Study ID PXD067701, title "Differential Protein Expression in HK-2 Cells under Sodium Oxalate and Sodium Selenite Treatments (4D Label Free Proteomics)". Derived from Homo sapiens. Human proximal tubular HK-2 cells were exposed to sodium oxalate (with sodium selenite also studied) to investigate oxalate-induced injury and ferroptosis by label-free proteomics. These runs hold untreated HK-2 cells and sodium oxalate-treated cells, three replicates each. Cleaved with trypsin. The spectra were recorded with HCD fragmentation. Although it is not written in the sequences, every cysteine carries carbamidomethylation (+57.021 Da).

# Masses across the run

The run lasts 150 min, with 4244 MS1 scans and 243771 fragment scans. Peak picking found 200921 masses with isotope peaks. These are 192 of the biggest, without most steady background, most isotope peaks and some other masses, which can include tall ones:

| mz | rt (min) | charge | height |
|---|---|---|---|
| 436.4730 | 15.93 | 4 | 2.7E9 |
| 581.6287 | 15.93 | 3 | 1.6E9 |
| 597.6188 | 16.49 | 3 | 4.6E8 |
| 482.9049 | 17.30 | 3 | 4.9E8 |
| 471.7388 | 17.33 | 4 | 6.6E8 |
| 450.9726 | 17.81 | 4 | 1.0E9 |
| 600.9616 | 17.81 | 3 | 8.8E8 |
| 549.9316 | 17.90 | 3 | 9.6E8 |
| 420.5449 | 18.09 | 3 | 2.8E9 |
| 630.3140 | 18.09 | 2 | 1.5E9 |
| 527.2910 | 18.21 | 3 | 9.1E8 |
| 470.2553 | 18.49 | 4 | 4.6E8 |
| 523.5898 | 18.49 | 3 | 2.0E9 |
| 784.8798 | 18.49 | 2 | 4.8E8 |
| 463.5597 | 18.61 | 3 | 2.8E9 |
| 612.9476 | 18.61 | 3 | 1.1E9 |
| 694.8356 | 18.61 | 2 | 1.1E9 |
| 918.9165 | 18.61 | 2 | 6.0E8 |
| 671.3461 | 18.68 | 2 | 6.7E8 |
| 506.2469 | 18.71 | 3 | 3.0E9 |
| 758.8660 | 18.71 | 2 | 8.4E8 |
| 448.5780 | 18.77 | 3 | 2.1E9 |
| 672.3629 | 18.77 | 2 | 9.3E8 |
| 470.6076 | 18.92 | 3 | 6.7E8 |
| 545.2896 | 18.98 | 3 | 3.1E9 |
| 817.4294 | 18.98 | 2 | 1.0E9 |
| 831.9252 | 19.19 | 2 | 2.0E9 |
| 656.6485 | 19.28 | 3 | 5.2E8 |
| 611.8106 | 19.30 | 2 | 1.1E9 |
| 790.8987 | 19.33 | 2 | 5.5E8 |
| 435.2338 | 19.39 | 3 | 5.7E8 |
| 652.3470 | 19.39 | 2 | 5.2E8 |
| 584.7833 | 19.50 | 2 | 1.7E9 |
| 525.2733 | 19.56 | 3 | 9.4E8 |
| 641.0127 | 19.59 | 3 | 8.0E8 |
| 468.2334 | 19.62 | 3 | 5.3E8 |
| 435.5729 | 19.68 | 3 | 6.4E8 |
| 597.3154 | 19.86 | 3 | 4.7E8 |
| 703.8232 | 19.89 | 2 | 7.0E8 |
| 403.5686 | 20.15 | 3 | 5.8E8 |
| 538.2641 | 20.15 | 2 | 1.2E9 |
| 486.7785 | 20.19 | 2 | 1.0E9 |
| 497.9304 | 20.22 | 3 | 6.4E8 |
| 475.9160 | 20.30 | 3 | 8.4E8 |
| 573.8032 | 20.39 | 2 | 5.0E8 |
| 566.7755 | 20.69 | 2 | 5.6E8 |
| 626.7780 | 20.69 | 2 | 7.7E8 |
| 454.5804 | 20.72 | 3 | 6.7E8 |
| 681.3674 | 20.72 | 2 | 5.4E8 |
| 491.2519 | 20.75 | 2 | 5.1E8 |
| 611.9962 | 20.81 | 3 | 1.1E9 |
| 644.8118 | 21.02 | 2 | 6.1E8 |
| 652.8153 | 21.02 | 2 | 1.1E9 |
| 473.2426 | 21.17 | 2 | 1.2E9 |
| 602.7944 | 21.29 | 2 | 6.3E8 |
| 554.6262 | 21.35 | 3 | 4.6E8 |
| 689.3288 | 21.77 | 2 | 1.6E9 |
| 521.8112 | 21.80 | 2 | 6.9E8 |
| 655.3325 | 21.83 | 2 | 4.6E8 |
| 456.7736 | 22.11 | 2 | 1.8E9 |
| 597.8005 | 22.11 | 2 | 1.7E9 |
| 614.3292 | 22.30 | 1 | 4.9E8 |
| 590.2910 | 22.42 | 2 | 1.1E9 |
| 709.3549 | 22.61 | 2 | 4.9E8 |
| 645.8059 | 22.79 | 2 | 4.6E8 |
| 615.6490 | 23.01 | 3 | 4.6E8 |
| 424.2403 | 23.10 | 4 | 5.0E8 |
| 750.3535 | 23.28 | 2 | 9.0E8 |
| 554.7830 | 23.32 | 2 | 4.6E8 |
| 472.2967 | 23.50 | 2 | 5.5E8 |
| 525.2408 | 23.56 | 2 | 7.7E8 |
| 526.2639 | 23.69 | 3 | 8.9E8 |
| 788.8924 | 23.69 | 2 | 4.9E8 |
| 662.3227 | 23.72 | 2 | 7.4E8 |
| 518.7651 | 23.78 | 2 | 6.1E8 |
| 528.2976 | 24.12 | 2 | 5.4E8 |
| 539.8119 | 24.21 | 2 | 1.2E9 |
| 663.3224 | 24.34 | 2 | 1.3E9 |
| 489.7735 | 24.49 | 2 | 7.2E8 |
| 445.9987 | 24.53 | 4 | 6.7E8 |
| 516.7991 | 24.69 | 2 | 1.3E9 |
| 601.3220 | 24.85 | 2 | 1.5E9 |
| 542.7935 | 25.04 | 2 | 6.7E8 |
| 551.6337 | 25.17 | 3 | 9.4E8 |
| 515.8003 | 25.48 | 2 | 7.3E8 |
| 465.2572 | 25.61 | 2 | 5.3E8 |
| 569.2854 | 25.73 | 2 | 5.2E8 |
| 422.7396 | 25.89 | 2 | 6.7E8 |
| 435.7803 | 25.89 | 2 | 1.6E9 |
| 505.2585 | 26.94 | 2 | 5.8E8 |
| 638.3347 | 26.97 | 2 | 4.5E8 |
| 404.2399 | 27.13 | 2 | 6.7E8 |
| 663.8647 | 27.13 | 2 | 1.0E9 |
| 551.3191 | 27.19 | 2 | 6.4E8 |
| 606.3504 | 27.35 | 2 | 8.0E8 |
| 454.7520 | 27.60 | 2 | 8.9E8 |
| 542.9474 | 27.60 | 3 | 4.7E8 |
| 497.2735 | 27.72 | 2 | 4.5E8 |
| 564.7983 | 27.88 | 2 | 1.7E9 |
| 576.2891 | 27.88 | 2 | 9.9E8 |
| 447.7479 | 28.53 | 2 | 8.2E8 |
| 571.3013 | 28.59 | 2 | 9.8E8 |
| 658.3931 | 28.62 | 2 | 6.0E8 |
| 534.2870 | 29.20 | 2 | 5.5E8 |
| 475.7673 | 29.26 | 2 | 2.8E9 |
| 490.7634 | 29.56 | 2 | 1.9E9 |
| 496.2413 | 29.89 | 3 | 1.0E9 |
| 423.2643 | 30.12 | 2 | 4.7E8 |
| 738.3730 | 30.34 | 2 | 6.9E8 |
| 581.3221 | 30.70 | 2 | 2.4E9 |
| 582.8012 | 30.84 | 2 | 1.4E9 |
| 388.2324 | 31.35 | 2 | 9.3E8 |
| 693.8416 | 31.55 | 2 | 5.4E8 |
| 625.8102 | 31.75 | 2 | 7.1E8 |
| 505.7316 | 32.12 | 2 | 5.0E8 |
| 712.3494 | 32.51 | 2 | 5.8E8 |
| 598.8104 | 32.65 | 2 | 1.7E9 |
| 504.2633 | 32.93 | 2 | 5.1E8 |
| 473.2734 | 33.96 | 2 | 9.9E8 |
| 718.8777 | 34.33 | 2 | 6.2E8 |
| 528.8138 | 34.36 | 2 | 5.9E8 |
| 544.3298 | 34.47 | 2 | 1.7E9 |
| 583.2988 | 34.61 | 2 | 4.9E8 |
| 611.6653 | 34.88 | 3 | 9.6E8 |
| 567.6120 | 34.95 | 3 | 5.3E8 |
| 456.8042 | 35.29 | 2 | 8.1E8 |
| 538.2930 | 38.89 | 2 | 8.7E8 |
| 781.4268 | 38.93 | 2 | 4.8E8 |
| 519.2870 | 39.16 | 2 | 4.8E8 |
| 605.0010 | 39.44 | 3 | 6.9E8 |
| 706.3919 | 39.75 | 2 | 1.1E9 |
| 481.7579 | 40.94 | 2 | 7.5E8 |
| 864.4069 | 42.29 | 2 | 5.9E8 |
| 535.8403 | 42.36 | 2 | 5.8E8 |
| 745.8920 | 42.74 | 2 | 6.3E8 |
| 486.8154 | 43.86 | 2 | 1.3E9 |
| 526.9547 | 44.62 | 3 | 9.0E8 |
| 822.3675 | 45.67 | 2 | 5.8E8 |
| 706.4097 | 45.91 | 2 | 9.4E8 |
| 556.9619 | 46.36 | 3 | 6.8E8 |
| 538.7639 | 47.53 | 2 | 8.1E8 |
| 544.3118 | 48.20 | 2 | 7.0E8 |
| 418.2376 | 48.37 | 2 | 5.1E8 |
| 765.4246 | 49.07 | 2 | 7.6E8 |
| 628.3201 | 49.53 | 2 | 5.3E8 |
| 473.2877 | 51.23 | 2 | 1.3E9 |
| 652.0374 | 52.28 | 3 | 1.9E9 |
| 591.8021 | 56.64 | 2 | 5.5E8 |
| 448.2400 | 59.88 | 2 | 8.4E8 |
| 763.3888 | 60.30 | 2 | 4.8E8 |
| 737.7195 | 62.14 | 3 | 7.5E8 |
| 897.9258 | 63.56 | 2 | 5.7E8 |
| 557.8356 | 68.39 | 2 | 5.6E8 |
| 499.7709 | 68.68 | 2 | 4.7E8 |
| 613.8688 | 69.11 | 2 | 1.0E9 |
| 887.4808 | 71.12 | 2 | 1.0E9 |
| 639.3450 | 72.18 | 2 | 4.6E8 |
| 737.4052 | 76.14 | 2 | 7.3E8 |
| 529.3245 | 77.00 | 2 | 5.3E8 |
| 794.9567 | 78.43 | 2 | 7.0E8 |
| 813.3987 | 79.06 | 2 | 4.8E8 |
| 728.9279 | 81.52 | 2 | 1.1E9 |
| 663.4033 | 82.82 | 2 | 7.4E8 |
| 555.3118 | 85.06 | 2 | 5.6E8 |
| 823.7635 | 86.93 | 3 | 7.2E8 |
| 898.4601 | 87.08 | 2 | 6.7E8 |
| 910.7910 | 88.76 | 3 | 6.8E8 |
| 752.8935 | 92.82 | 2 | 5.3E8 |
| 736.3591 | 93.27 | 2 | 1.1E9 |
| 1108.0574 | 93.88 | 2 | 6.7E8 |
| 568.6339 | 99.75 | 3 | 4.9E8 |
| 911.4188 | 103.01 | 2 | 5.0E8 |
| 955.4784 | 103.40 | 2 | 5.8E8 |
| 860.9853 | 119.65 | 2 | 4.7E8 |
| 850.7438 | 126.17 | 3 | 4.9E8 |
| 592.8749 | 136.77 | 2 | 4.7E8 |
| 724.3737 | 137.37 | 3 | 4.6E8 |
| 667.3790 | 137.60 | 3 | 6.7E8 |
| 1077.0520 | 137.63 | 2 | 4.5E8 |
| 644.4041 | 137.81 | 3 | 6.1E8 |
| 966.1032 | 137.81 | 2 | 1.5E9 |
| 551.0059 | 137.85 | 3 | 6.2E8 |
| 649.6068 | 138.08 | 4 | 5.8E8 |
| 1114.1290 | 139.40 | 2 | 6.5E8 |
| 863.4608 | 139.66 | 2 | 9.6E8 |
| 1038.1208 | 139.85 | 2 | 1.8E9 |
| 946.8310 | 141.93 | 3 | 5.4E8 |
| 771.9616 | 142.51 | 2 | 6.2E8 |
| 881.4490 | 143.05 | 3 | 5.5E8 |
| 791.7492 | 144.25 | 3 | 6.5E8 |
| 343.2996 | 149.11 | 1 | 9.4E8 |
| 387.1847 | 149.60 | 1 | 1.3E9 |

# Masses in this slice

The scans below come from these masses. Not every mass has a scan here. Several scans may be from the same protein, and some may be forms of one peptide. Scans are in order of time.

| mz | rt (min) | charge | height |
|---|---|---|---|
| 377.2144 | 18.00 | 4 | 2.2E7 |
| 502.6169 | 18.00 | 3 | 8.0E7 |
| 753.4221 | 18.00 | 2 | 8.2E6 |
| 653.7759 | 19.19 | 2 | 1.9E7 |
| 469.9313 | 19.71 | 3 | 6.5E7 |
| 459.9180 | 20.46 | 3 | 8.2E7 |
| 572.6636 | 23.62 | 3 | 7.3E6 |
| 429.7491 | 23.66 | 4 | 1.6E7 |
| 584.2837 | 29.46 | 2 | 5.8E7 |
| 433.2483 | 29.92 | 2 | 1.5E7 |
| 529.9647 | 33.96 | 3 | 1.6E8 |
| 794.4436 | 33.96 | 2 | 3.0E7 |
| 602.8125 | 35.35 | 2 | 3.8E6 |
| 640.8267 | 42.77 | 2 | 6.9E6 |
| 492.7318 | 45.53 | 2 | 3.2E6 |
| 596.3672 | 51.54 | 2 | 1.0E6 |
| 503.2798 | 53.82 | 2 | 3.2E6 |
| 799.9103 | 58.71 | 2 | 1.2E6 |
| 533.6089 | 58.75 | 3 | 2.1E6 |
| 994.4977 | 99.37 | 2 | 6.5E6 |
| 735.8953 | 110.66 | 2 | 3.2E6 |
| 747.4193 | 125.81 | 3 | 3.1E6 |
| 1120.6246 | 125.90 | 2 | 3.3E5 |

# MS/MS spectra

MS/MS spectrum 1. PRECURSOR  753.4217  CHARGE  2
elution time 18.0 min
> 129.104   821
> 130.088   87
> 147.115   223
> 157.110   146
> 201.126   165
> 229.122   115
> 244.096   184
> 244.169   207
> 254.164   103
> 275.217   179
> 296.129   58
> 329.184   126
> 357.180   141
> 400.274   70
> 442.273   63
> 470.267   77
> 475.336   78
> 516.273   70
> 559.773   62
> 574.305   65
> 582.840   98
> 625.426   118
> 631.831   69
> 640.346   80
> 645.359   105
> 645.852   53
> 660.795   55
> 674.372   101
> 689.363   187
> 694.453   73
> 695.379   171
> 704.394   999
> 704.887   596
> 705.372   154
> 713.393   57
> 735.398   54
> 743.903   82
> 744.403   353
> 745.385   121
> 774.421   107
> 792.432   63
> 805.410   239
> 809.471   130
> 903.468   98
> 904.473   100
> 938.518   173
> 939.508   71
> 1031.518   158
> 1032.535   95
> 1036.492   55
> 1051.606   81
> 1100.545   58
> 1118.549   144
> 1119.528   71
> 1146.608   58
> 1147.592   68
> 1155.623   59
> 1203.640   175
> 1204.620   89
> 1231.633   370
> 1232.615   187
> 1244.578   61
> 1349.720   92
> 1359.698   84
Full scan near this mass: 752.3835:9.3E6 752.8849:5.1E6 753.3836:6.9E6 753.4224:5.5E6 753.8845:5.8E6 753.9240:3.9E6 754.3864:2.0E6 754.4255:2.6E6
Peptide candidates: {"RPPPPEMPESLKK": "99%"}
Labelled peaks: 129.104 y1-H2O | 130.088 y1-NH3 | 147.115 y1 | 254.164 b2 | 275.217 y2 | 475.336 y4 | 559.773 b10++ | 674.372 b6 | 744.403 precursor-H2O++ | 805.410 b7 | 1031.518 b9 | 1100.545 b10-H2O | 1118.549 b10 | 1155.623 y10 | 1203.640 a11 | 1231.633 b11 | 1349.720 y12

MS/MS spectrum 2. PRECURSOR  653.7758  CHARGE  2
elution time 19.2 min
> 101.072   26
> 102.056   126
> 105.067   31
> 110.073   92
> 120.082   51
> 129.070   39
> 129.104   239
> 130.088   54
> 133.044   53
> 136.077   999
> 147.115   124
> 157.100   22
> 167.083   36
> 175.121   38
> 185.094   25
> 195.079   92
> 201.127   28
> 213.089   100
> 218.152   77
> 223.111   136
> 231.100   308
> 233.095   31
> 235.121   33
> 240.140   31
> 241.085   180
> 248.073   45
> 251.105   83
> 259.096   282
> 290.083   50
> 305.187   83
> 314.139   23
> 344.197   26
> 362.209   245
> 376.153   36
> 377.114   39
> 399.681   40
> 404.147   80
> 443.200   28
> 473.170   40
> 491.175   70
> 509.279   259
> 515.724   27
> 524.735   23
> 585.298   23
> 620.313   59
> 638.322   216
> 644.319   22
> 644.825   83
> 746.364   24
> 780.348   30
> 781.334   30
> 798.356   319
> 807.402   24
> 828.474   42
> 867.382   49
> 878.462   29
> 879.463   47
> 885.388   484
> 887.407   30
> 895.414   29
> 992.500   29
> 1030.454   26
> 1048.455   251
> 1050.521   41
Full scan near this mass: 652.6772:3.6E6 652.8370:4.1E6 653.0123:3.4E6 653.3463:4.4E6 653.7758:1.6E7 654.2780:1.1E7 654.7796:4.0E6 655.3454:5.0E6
Peptide candidates: {"EEYSCEFGSAK": "99%"}
Labelled peaks: 102.056 a1 | 120.082 immonium F | 129.104 y1-H2O | 130.088 y1-NH3 | 133.044 immonium C(cam) | 136.077 immonium Y | 147.115 y1 | 201.127 y2-NH3 | 218.152 y2 | 223.111 internal YS-CO | 231.100 a2 | 233.095 internal YS-H2O | 241.085 b2-H2O | 248.073 internal SC | 251.105 internal YS | 259.096 b2 | 290.083 internal CE | 305.187 y3 | 344.197 y4-H2O | 362.209 y4 | 399.681 y7++ | 404.147 b3-H2O | 443.200 y8++ | 509.279 y5 | 515.724 y9-H2O++ | 524.735 y9++ | 620.313 y6-H2O | 638.322 y6 | 780.348 y7-H2O | 781.334 y7-NH3 | 798.356 y7 | 867.382 y8-H2O | 885.388 y8 | 1048.455 y9

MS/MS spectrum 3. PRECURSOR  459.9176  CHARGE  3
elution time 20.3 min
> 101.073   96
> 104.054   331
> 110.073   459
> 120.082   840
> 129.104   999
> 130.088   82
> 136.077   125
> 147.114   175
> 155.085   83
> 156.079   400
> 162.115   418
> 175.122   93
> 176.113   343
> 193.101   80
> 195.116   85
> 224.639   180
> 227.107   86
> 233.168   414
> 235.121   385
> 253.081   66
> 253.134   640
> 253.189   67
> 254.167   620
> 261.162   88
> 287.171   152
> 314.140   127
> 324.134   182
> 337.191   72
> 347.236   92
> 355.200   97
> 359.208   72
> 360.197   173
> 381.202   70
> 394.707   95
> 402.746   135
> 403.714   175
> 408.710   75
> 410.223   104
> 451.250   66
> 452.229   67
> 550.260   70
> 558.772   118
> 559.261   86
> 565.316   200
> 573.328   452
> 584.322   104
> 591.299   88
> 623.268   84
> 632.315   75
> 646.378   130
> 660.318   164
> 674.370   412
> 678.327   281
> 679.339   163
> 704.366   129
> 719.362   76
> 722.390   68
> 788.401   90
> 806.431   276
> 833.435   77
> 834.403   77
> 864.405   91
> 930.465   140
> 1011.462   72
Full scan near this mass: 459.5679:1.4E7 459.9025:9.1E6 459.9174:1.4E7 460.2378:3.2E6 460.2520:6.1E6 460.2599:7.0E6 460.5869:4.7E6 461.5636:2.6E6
Relative to scan 1, the neutral mass is about 128.10 Da lighter. Shared peaks include that scan's b2, b6 and y1. Shifted by that mass: that scan's y4 to 347.236 (y3 here).
Peptide candidates: {"RPPPPEMPESLK": "80%"}
Labelled peaks: 104.054 immonium M | 129.104 y1-H2O | 130.088 y1-NH3 | 147.114 y1 | 176.113 b3++ | 224.639 b4++ | 254.167 b2 | 287.171 y5++ | 347.236 y3 | 573.328 y5 | 674.370 b6 | 704.366 y6 | 930.465 y8

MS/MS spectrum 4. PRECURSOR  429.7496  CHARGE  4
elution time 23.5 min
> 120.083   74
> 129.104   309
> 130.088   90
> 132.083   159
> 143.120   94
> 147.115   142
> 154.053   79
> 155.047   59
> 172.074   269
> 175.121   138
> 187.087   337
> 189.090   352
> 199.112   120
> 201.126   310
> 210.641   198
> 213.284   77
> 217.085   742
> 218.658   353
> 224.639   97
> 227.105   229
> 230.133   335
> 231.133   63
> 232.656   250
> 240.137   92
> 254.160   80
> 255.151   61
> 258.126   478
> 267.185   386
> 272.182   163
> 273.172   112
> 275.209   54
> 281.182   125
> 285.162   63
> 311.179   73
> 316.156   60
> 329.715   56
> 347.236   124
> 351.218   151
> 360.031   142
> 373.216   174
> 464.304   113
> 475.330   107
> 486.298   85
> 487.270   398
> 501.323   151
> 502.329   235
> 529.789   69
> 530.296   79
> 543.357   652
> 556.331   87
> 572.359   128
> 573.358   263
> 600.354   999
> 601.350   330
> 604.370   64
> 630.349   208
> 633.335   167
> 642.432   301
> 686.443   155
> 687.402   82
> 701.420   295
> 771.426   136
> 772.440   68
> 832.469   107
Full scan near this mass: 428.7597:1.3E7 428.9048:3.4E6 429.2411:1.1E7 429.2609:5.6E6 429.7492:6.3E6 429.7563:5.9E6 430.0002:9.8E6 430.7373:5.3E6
Compared with scan 1, this peptide measures about 210.14 Da heavier. The peaks in common include that scan's y1, y2 and y4. Shifted by that mass: scan 1's b2 to 464.304 (b4 here).
Peptide candidates: {"LPRPPPPEMPESLKK": "90%"}
Labelled peaks: 129.104 y1-H2O | 130.088 y1-NH3 | 147.115 y1 | 175.121 b3-H2O++ | 232.656 b4++ | 272.182 b5-H2O++ | 275.209 y2 | 281.182 b5++ | 329.715 b6++ | 351.218 y6++ | 464.304 b4 | 475.330 y4 | 529.789 y9++ | 604.370 y5 | 701.420 y6 | 832.469 y7

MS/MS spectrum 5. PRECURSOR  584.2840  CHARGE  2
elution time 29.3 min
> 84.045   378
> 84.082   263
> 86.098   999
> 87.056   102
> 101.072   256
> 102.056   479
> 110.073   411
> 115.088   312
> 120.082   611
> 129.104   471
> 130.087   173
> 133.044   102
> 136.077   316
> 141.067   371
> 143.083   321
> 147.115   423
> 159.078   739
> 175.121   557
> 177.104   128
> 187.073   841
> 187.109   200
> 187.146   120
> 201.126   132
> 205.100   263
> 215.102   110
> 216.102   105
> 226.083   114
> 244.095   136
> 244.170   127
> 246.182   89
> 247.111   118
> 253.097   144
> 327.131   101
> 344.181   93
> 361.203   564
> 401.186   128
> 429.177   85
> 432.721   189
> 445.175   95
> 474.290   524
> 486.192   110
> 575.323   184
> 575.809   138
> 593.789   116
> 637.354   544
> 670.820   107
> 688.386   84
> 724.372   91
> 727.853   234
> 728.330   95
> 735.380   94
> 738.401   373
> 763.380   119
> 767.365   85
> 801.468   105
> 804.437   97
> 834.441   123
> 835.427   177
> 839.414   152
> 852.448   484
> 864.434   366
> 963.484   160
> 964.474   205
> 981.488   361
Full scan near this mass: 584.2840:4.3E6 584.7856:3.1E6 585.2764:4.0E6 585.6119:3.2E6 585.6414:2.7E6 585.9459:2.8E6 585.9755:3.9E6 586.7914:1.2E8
Peptide candidates: {"GEENTYLWR": "99%"}
Labelled peaks: 84.045 immonium E-H2O | 86.098 immonium L/I | 87.056 immonium N | 102.056 immonium E | 136.077 immonium Y | 159.078 a2 | 175.121 y1 | 187.073 b2 | 216.102 internal NT | 226.083 internal EN-H2O | 244.095 internal EN | 344.181 y2-NH3 | 361.203 y2 | 474.290 y3 | 637.354 y4 | 738.401 y5 | 834.441 y6-H2O | 835.427 y6-NH3 | 852.448 y6 | 963.484 y7-H2O | 964.474 y7-NH3 | 981.488 y7

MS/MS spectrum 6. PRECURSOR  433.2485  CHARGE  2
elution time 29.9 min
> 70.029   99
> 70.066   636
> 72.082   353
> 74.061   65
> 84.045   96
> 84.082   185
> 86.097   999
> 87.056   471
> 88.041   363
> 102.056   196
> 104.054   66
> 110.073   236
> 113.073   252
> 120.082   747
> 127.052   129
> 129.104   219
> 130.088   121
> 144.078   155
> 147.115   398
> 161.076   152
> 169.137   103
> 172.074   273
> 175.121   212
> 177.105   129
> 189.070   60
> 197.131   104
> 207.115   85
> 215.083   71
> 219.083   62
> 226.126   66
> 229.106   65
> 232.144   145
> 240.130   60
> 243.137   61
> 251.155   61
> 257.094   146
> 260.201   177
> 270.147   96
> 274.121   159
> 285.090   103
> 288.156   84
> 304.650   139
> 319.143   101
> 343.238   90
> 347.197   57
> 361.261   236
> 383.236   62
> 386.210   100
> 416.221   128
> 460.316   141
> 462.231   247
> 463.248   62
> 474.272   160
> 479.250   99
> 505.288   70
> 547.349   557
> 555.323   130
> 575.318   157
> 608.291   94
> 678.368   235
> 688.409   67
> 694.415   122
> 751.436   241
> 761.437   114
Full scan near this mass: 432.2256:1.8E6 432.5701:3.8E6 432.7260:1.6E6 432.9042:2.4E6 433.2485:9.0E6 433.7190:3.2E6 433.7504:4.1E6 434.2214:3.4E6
Peptide candidates: {"NGFSVTLK": "99%"}
Labelled peaks: 72.082 immonium V | 74.061 immonium T | 84.082 immonium K-NH3 | 86.097 immonium L/I | 87.056 a1 | 120.082 immonium F | 129.104 y1-H2O | 130.088 y1-NH3 | 144.078 a2 | 147.115 y1 | 172.074 b2 | 260.201 y2 | 270.147 internal SVT-H2O | 288.156 internal SVT | 319.143 b3 | 343.238 y3-H2O | 460.316 y4 | 547.349 y5 | 694.415 y6 | 751.436 y7

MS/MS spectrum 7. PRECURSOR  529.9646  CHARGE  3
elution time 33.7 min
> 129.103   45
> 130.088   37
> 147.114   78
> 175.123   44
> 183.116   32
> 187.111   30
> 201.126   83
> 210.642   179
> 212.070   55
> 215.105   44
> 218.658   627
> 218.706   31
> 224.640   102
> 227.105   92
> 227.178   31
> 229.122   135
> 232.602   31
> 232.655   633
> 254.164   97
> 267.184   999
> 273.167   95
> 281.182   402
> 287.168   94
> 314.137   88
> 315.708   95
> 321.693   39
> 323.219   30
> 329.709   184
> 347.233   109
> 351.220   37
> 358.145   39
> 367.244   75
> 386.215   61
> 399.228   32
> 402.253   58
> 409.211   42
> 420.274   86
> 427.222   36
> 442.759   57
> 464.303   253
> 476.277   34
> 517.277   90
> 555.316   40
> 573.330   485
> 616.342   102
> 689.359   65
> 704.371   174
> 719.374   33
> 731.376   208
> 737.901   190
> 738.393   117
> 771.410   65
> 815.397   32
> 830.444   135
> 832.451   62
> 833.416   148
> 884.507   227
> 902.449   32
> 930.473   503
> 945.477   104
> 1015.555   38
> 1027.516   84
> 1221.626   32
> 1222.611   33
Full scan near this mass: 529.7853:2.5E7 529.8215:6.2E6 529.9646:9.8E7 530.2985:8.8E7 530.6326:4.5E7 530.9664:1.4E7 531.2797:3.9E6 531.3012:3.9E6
Against scan 4, the neutral mass is about 128.10 Da lighter. Recurring here: scan 4's b4, b4++, b5++, b6++ and y1. Shifted by that mass, divided by the ion's charge: that scan's y4 to 347.233 (y3 here), y5 to 476.277 (y4 here), y6 to 573.330 (y5 here), y6++ to 287.168 (y5++ here), y7 to 704.371 (y6 here).
Peptide candidates: {"LPRPPPPEMPESLK": "99%"}
Labelled peaks: 129.103 y1-H2O | 130.088 y1-NH3 | 147.114 y1 | 175.123 b3-H2O++ | 183.116 internal SL-H2O | 201.126 internal SL | 227.105 internal PE | 232.655 b4++ | 254.164 internal PR | 281.182 b5++ | 287.168 y5++ | 314.137 internal PES | 329.709 b6++ | 347.233 y3 | 358.145 internal PEM | 427.222 internal PESL | 442.759 b8++ | 464.303 b4 | 476.277 y4 | 555.316 y5-H2O | 573.330 y5 | 704.371 y6 | 737.901 y13++ | 815.397 y7-H2O | 833.416 y7 | 884.507 b8 | 930.473 y8 | 1015.555 b9 | 1027.516 y9 | 1221.626 y11

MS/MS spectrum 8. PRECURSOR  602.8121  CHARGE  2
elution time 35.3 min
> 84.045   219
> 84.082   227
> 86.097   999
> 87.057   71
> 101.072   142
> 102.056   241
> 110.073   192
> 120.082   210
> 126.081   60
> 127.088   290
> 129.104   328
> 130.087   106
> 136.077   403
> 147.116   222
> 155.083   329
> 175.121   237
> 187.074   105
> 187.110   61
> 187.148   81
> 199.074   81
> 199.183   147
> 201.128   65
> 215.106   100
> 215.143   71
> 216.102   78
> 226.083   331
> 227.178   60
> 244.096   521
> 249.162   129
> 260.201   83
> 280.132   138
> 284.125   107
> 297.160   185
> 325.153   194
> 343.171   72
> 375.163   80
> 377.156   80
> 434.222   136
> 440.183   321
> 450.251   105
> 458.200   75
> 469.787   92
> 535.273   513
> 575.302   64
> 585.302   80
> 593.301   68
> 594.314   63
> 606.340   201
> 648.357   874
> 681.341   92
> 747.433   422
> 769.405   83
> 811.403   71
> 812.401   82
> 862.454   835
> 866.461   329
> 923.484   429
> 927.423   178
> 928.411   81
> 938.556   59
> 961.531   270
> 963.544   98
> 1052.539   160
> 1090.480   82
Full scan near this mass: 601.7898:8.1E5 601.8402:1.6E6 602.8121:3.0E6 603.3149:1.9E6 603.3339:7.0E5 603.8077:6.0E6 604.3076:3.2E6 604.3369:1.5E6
Peptide candidates: {"ENVDVLTQMR": "99%"}
Labelled peaks: 84.045 immonium E-H2O | 86.097 immonium L/I | 87.057 immonium N | 101.072 immonium Q | 102.056 a1 | 175.121 y1 | 187.110 internal VD-CO | 187.148 internal LT-CO | 215.106 internal VD | 215.143 internal LT | 216.102 a2 | 226.083 b2-H2O | 244.096 b2 | 325.153 b3-H2O | 434.222 y3 | 440.183 b4-H2O | 535.273 y4 | 648.357 y5 | 747.433 y6 | 862.454 y7 | 961.531 y8

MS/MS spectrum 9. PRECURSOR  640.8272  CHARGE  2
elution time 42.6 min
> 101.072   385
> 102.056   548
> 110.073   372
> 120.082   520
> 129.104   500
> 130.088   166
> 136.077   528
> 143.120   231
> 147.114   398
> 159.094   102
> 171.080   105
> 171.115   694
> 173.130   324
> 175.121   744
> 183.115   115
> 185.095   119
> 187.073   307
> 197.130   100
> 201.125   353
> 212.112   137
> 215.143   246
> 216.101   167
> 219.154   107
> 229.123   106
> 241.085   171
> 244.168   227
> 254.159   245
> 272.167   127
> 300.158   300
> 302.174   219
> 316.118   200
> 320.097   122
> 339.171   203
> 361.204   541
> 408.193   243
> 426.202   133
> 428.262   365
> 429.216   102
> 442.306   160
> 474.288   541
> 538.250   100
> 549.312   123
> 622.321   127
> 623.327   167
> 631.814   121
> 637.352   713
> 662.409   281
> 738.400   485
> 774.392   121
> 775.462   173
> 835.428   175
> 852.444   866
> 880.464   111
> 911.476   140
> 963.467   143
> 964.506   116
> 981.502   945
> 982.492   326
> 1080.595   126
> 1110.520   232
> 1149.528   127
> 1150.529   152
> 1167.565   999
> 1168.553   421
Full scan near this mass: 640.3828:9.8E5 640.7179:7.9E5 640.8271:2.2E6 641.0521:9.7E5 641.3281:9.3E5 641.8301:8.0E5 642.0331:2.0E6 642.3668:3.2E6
Relative to scan 5, the neutral mass is about 113.09 Da heavier. Recurring here: that scan's y1, y2, y3, y4, y5 and y6. Moved by the same mass: that scan's b2 to 300.158 (b3 here).
Peptide candidates: {"LGEENTYLWR": "99%"}
Labelled peaks: 102.056 immonium E | 136.077 immonium Y | 143.120 a2 | 159.094 immonium W | 171.115 b2 | 175.121 y1 | 187.073 internal GE | 216.101 internal NT | 272.167 a3 | 300.158 b3 | 316.118 internal GEE | 361.204 y2 | 474.288 y3 | 631.814 precursor-H2O++ | 637.352 y4 | 738.400 y5 | 835.428 y6-NH3 | 852.444 y6 | 963.467 y7-H2O | 1110.520 y8 | 1150.529 y9-NH3 | 1167.565 y9

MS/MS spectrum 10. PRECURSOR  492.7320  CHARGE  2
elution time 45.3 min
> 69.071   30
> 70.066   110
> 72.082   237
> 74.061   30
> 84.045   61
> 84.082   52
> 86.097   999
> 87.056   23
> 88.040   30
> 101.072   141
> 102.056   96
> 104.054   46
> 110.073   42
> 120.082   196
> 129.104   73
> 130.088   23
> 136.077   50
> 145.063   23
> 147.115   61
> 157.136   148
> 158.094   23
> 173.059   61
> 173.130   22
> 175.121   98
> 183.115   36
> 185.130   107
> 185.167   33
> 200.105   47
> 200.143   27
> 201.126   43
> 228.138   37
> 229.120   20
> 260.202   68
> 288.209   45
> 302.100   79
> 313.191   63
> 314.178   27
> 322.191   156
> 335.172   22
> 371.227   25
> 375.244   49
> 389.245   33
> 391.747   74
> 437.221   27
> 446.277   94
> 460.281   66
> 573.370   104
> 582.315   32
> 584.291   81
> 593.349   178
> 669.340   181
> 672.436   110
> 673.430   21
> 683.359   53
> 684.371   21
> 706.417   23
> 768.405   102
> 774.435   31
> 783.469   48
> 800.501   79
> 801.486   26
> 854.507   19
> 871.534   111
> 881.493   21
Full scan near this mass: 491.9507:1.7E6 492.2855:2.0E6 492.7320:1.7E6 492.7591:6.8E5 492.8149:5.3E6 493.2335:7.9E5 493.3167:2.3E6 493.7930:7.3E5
Peptide candidates: {"DGEVFDFR": "90%"}
Labelled peaks: 72.082 immonium V | 84.045 immonium E-H2O | 88.040 a1 | 102.056 immonium E | 120.082 immonium F | 145.063 a2 | 158.094 y1-NH3 | 173.059 b2 | 175.121 y1 | 302.100 b3 | 322.191 y2 | 437.221 y3 | 584.291 y4 | 683.359 y5

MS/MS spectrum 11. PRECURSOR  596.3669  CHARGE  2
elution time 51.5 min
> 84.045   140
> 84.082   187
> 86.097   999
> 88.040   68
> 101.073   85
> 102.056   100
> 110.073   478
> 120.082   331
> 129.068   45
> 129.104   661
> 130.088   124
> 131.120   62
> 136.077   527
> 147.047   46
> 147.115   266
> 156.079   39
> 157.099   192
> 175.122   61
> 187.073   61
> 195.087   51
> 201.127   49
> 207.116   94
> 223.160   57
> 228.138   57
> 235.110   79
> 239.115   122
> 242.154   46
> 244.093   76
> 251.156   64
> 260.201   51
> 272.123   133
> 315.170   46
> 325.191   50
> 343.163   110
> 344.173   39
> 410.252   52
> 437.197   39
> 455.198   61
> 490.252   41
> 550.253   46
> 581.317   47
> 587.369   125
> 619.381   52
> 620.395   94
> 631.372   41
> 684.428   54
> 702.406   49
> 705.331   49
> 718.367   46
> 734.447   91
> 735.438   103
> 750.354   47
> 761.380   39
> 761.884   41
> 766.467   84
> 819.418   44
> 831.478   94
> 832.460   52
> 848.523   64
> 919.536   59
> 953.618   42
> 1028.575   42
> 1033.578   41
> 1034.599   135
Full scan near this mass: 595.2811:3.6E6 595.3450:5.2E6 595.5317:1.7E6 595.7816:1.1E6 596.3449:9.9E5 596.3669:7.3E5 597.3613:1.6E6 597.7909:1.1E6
Peptide candidates: {"HTAVVPLDLVK": "40%"}
Labelled peaks: 84.082 immonium K-NH3 | 86.097 immonium L/I | 88.040 immonium D | 110.073 immonium H | 129.104 y1-H2O | 130.088 y1-NH3 | 147.115 y1 | 239.115 b2 | 587.369 y5 | 684.428 y6 | 766.467 y7-NH3 | 953.618 y9

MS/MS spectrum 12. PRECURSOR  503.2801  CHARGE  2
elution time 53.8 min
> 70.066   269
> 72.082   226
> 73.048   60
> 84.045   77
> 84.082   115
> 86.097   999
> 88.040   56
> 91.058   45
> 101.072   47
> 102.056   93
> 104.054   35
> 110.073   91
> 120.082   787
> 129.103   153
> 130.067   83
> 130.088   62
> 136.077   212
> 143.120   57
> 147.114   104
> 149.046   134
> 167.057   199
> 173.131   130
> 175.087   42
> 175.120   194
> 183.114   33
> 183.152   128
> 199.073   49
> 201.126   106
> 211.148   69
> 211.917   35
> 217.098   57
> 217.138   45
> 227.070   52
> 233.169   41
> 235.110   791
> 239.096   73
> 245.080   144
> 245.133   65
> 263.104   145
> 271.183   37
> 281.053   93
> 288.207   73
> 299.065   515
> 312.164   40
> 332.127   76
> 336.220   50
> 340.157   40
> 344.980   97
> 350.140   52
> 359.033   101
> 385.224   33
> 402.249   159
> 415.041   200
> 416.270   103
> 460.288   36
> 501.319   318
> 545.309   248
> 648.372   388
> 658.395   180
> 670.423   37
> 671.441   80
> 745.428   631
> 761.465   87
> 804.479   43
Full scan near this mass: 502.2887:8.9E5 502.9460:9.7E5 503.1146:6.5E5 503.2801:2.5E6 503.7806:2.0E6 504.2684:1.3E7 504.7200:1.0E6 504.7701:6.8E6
Peptide candidates: {"EDLFVNIR": "99%"}
Labelled peaks: 72.082 immonium V | 84.045 immonium E-H2O | 86.097 immonium L/I | 88.040 immonium D | 102.056 a1 | 120.082 immonium F | 175.120 y1 | 227.070 b2-H2O | 245.080 b2 | 271.183 y2-NH3 | 288.207 y2 | 340.157 b3-H2O | 385.224 y3-NH3 | 402.249 y3 | 501.319 y4 | 648.372 y5 | 761.465 y6

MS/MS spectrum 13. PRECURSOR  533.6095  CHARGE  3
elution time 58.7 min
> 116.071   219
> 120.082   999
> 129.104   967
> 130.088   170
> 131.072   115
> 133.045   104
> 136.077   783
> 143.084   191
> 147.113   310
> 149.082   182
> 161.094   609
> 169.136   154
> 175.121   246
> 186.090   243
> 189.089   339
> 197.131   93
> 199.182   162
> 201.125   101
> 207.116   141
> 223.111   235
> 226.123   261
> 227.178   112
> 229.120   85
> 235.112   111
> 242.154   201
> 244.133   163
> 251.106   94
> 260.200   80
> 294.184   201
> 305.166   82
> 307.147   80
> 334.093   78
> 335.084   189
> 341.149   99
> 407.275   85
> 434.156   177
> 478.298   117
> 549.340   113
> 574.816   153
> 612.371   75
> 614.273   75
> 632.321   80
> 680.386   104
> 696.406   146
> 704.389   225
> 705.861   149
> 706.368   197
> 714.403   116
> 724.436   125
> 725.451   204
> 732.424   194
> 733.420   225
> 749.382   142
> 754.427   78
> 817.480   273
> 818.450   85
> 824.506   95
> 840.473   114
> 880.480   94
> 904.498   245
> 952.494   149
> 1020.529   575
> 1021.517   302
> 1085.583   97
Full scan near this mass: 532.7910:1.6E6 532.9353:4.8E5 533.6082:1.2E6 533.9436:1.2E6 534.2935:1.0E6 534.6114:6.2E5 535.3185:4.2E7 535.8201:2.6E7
Peptide candidates: {"TSFDKPDQMAALFK": "99%"}
Labelled peaks: 120.082 immonium F | 129.104 y1-H2O | 130.088 y1-NH3 | 147.113 y1 | 161.094 a2 | 189.089 b2 | 294.184 y2 | 341.149 internal PDQ | 407.275 y3 | 549.340 y5 | 574.816 y10++ | 632.321 y11++ | 680.386 y6 | 705.861 y12++ | 706.368 y12++ isotope | 749.382 y13++ | 1020.529 y9

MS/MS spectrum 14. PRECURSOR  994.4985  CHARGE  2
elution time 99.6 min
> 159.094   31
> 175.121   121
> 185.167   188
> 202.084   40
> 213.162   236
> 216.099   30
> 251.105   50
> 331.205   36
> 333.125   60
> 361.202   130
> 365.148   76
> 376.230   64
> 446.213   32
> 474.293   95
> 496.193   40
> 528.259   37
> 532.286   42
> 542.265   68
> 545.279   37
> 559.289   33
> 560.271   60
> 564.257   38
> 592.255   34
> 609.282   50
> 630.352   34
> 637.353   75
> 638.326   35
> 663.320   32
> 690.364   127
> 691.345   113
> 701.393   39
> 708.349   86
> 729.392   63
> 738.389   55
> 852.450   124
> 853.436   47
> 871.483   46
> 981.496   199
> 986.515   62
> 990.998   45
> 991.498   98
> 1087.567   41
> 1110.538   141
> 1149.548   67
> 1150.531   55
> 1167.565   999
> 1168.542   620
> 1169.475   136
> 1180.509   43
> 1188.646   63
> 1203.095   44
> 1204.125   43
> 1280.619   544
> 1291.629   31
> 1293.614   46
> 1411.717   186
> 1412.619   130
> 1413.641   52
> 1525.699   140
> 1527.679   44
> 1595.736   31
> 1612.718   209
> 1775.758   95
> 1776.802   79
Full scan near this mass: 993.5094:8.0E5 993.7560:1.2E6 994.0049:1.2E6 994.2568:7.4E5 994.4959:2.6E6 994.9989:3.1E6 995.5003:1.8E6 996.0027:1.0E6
Against scan 9, the neutral mass is about 707.34 Da heavier. Shared peaks include scan 9's y1, y2, y3, y4, y5, y6, y8 and y9.
Peptide candidates: {"VLYSNMLGEENTYLWR": "99%"}
Labelled peaks: 159.094 immonium W | 175.121 y1 | 185.167 a2 | 202.084 internal SN | 213.162 b2 | 216.099 internal NT | 251.105 internal YS | 333.125 internal SNM | 361.202 y2 | 365.148 internal YSN | 376.230 b3 | 446.213 internal SNML | 474.293 y3 | 496.193 internal YSNM | 559.289 b5-H2O | 560.271 b5-NH3 | 637.353 y4 | 708.349 b6 | 738.389 y5 | 852.450 y6 | 981.496 y7 | 1110.538 y8 | 1149.548 y9-H2O | 1150.531 y9-NH3 | 1167.565 y9 | 1280.619 y10 | 1525.699 y12 | 1595.736 y13-NH3 | 1612.718 y13

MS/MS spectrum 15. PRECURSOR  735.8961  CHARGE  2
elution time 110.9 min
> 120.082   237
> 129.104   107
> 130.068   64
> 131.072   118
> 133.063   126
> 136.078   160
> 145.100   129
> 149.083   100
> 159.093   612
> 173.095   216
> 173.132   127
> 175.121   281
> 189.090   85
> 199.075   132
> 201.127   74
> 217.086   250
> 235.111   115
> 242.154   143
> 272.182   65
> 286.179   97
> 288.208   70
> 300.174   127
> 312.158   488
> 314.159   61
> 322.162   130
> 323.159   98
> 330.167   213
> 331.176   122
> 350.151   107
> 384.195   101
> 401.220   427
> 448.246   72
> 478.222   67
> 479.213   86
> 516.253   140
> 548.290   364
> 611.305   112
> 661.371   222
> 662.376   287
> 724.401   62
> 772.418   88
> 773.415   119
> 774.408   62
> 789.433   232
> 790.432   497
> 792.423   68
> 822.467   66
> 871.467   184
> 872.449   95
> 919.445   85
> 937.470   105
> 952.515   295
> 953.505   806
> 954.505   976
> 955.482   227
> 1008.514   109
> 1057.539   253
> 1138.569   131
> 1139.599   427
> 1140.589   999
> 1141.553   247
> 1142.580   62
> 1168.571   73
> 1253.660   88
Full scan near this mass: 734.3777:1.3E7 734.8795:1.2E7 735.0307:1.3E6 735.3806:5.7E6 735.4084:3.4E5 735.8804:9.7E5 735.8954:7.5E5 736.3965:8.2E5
Peptide candidates: {"TALQWFIYDSVK": "95%"}
Labelled peaks: 120.082 immonium F | 129.104 y1-H2O | 136.078 immonium Y | 145.100 a2 | 159.093 immonium W | 173.095 b2 | 286.179 b3 | 448.246 y4 | 611.305 y5 | 724.401 y6 | 871.467 y7 | 1057.539 y8 | 1138.569 b9 | 1168.571 y9-NH3

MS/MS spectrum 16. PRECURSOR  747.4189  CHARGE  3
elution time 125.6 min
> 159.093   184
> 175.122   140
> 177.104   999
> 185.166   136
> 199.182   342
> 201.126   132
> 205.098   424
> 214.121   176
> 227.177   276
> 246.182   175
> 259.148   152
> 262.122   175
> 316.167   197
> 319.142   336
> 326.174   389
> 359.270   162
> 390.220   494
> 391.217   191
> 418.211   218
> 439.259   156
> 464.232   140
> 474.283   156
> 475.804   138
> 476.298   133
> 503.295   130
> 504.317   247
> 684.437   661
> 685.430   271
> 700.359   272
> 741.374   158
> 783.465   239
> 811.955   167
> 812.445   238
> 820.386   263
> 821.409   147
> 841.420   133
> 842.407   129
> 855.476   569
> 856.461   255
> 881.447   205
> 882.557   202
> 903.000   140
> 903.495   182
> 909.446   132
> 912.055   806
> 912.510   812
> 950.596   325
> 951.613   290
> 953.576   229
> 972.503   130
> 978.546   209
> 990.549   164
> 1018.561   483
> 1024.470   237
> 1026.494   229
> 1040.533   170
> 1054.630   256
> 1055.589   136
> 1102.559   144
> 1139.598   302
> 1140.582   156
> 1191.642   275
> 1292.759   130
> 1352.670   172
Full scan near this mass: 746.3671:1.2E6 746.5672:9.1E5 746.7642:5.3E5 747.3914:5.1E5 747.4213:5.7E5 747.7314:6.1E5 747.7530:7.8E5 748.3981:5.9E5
Peptide candidates: {"GFGGVLSCGLTHTAVVPLDLVK": "99%"}
Labelled peaks: 177.104 a2 | 205.098 b2 | 214.121 internal GGV | 246.182 y2 | 262.122 b3 | 319.142 b4 | 326.174 internal PLD | 359.270 y3 | 418.211 b5 | 439.259 internal PLDL | 474.283 y4 | 684.437 y6 | 811.955 y15++ | 855.476 y16++ | 882.557 y8 | 903.000 y17-H2O++ | 903.495 y17-NH3++ | 1018.561 y20++ | 1054.630 y10 | 1292.759 y12

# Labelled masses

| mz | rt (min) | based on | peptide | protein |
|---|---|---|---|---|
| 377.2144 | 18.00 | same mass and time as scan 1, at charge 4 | RPPPPEMPESLKK | SLC25A3 (or a close relative) |
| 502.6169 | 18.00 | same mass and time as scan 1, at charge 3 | RPPPPEMPESLKK | SLC25A3 (or a close relative) |
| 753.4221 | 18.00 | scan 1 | RPPPPEMPESLKK | SLC25A3 (or a close relative) |
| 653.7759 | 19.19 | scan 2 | EEYSCEFGSAK | SLC25A3 |
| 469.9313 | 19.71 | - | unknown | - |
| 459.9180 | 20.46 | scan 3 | RPPPPEMPESLK (uncertain) | SLC25A3 (or a close relative), if the peptide is right |
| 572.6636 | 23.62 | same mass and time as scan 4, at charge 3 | LPRPPPPEMPESLKK | SLC25A3 (or a close relative) |
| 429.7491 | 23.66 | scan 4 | LPRPPPPEMPESLKK | SLC25A3 (or a close relative) |
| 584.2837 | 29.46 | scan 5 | GEENTYLWR | SLC25A3 (or a close relative) |
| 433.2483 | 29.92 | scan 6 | NGFSVTLK | SLC25A3 (or a close relative) |
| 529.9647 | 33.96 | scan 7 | LPRPPPPEMPESLK | SLC25A3 (or a close relative) |
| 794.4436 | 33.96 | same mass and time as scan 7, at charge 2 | LPRPPPPEMPESLK | SLC25A3 (or a close relative) |
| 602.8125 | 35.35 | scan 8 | ENVDVLTQMR | NCKAP1 |
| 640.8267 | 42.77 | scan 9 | LGEENTYLWR | SLC25A3 (or a close relative) |
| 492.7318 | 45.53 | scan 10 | DGEVFDFR | NCKAP1 |
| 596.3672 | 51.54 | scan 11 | HTAVVPLDLVK (only a guess) | SLC25A3, if the peptide is right |
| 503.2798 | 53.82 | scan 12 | EDLFVNIR | NCKAP1 |
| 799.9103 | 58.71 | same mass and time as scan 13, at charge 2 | TSFDKPDQMAALFK | NCKAP1 |
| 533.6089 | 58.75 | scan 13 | TSFDKPDQMAALFK | NCKAP1 |
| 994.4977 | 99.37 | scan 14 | VLYSNMLGEENTYLWR | SLC25A3 (or a close relative) |
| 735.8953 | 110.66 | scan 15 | TALQWFIYDSVK | SLC25A3 (or a close relative) |
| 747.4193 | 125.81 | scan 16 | GFGGVLSCGLTHTAVVPLDLVK | SLC25A3 |
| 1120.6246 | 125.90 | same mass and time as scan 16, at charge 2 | GFGGVLSCGLTHTAVVPLDLVK | SLC25A3 |

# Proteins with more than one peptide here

- Scans 1, 2, 4, 5, 6, 7, 9, 14, 15 and 16: 10 peptides of Isoform B of Solute carrier family 25 member 3 (SLC25A3, Q00325-2). These scans cover residues 52-62, 68-89, 104-111, 145-160, 325-336 and 341-355 of its 361 residues. 8 of the peptides could also come from a close relative. Scans 3 and 11 may belong here too.
- Scans 8, 10, 12 and 13: 4 peptides of Nck-associated protein 1 (NCKAP1, Q9Y2A7). These scans cover residues 308-315, 477-484 and 872-895 of its 1128 residues.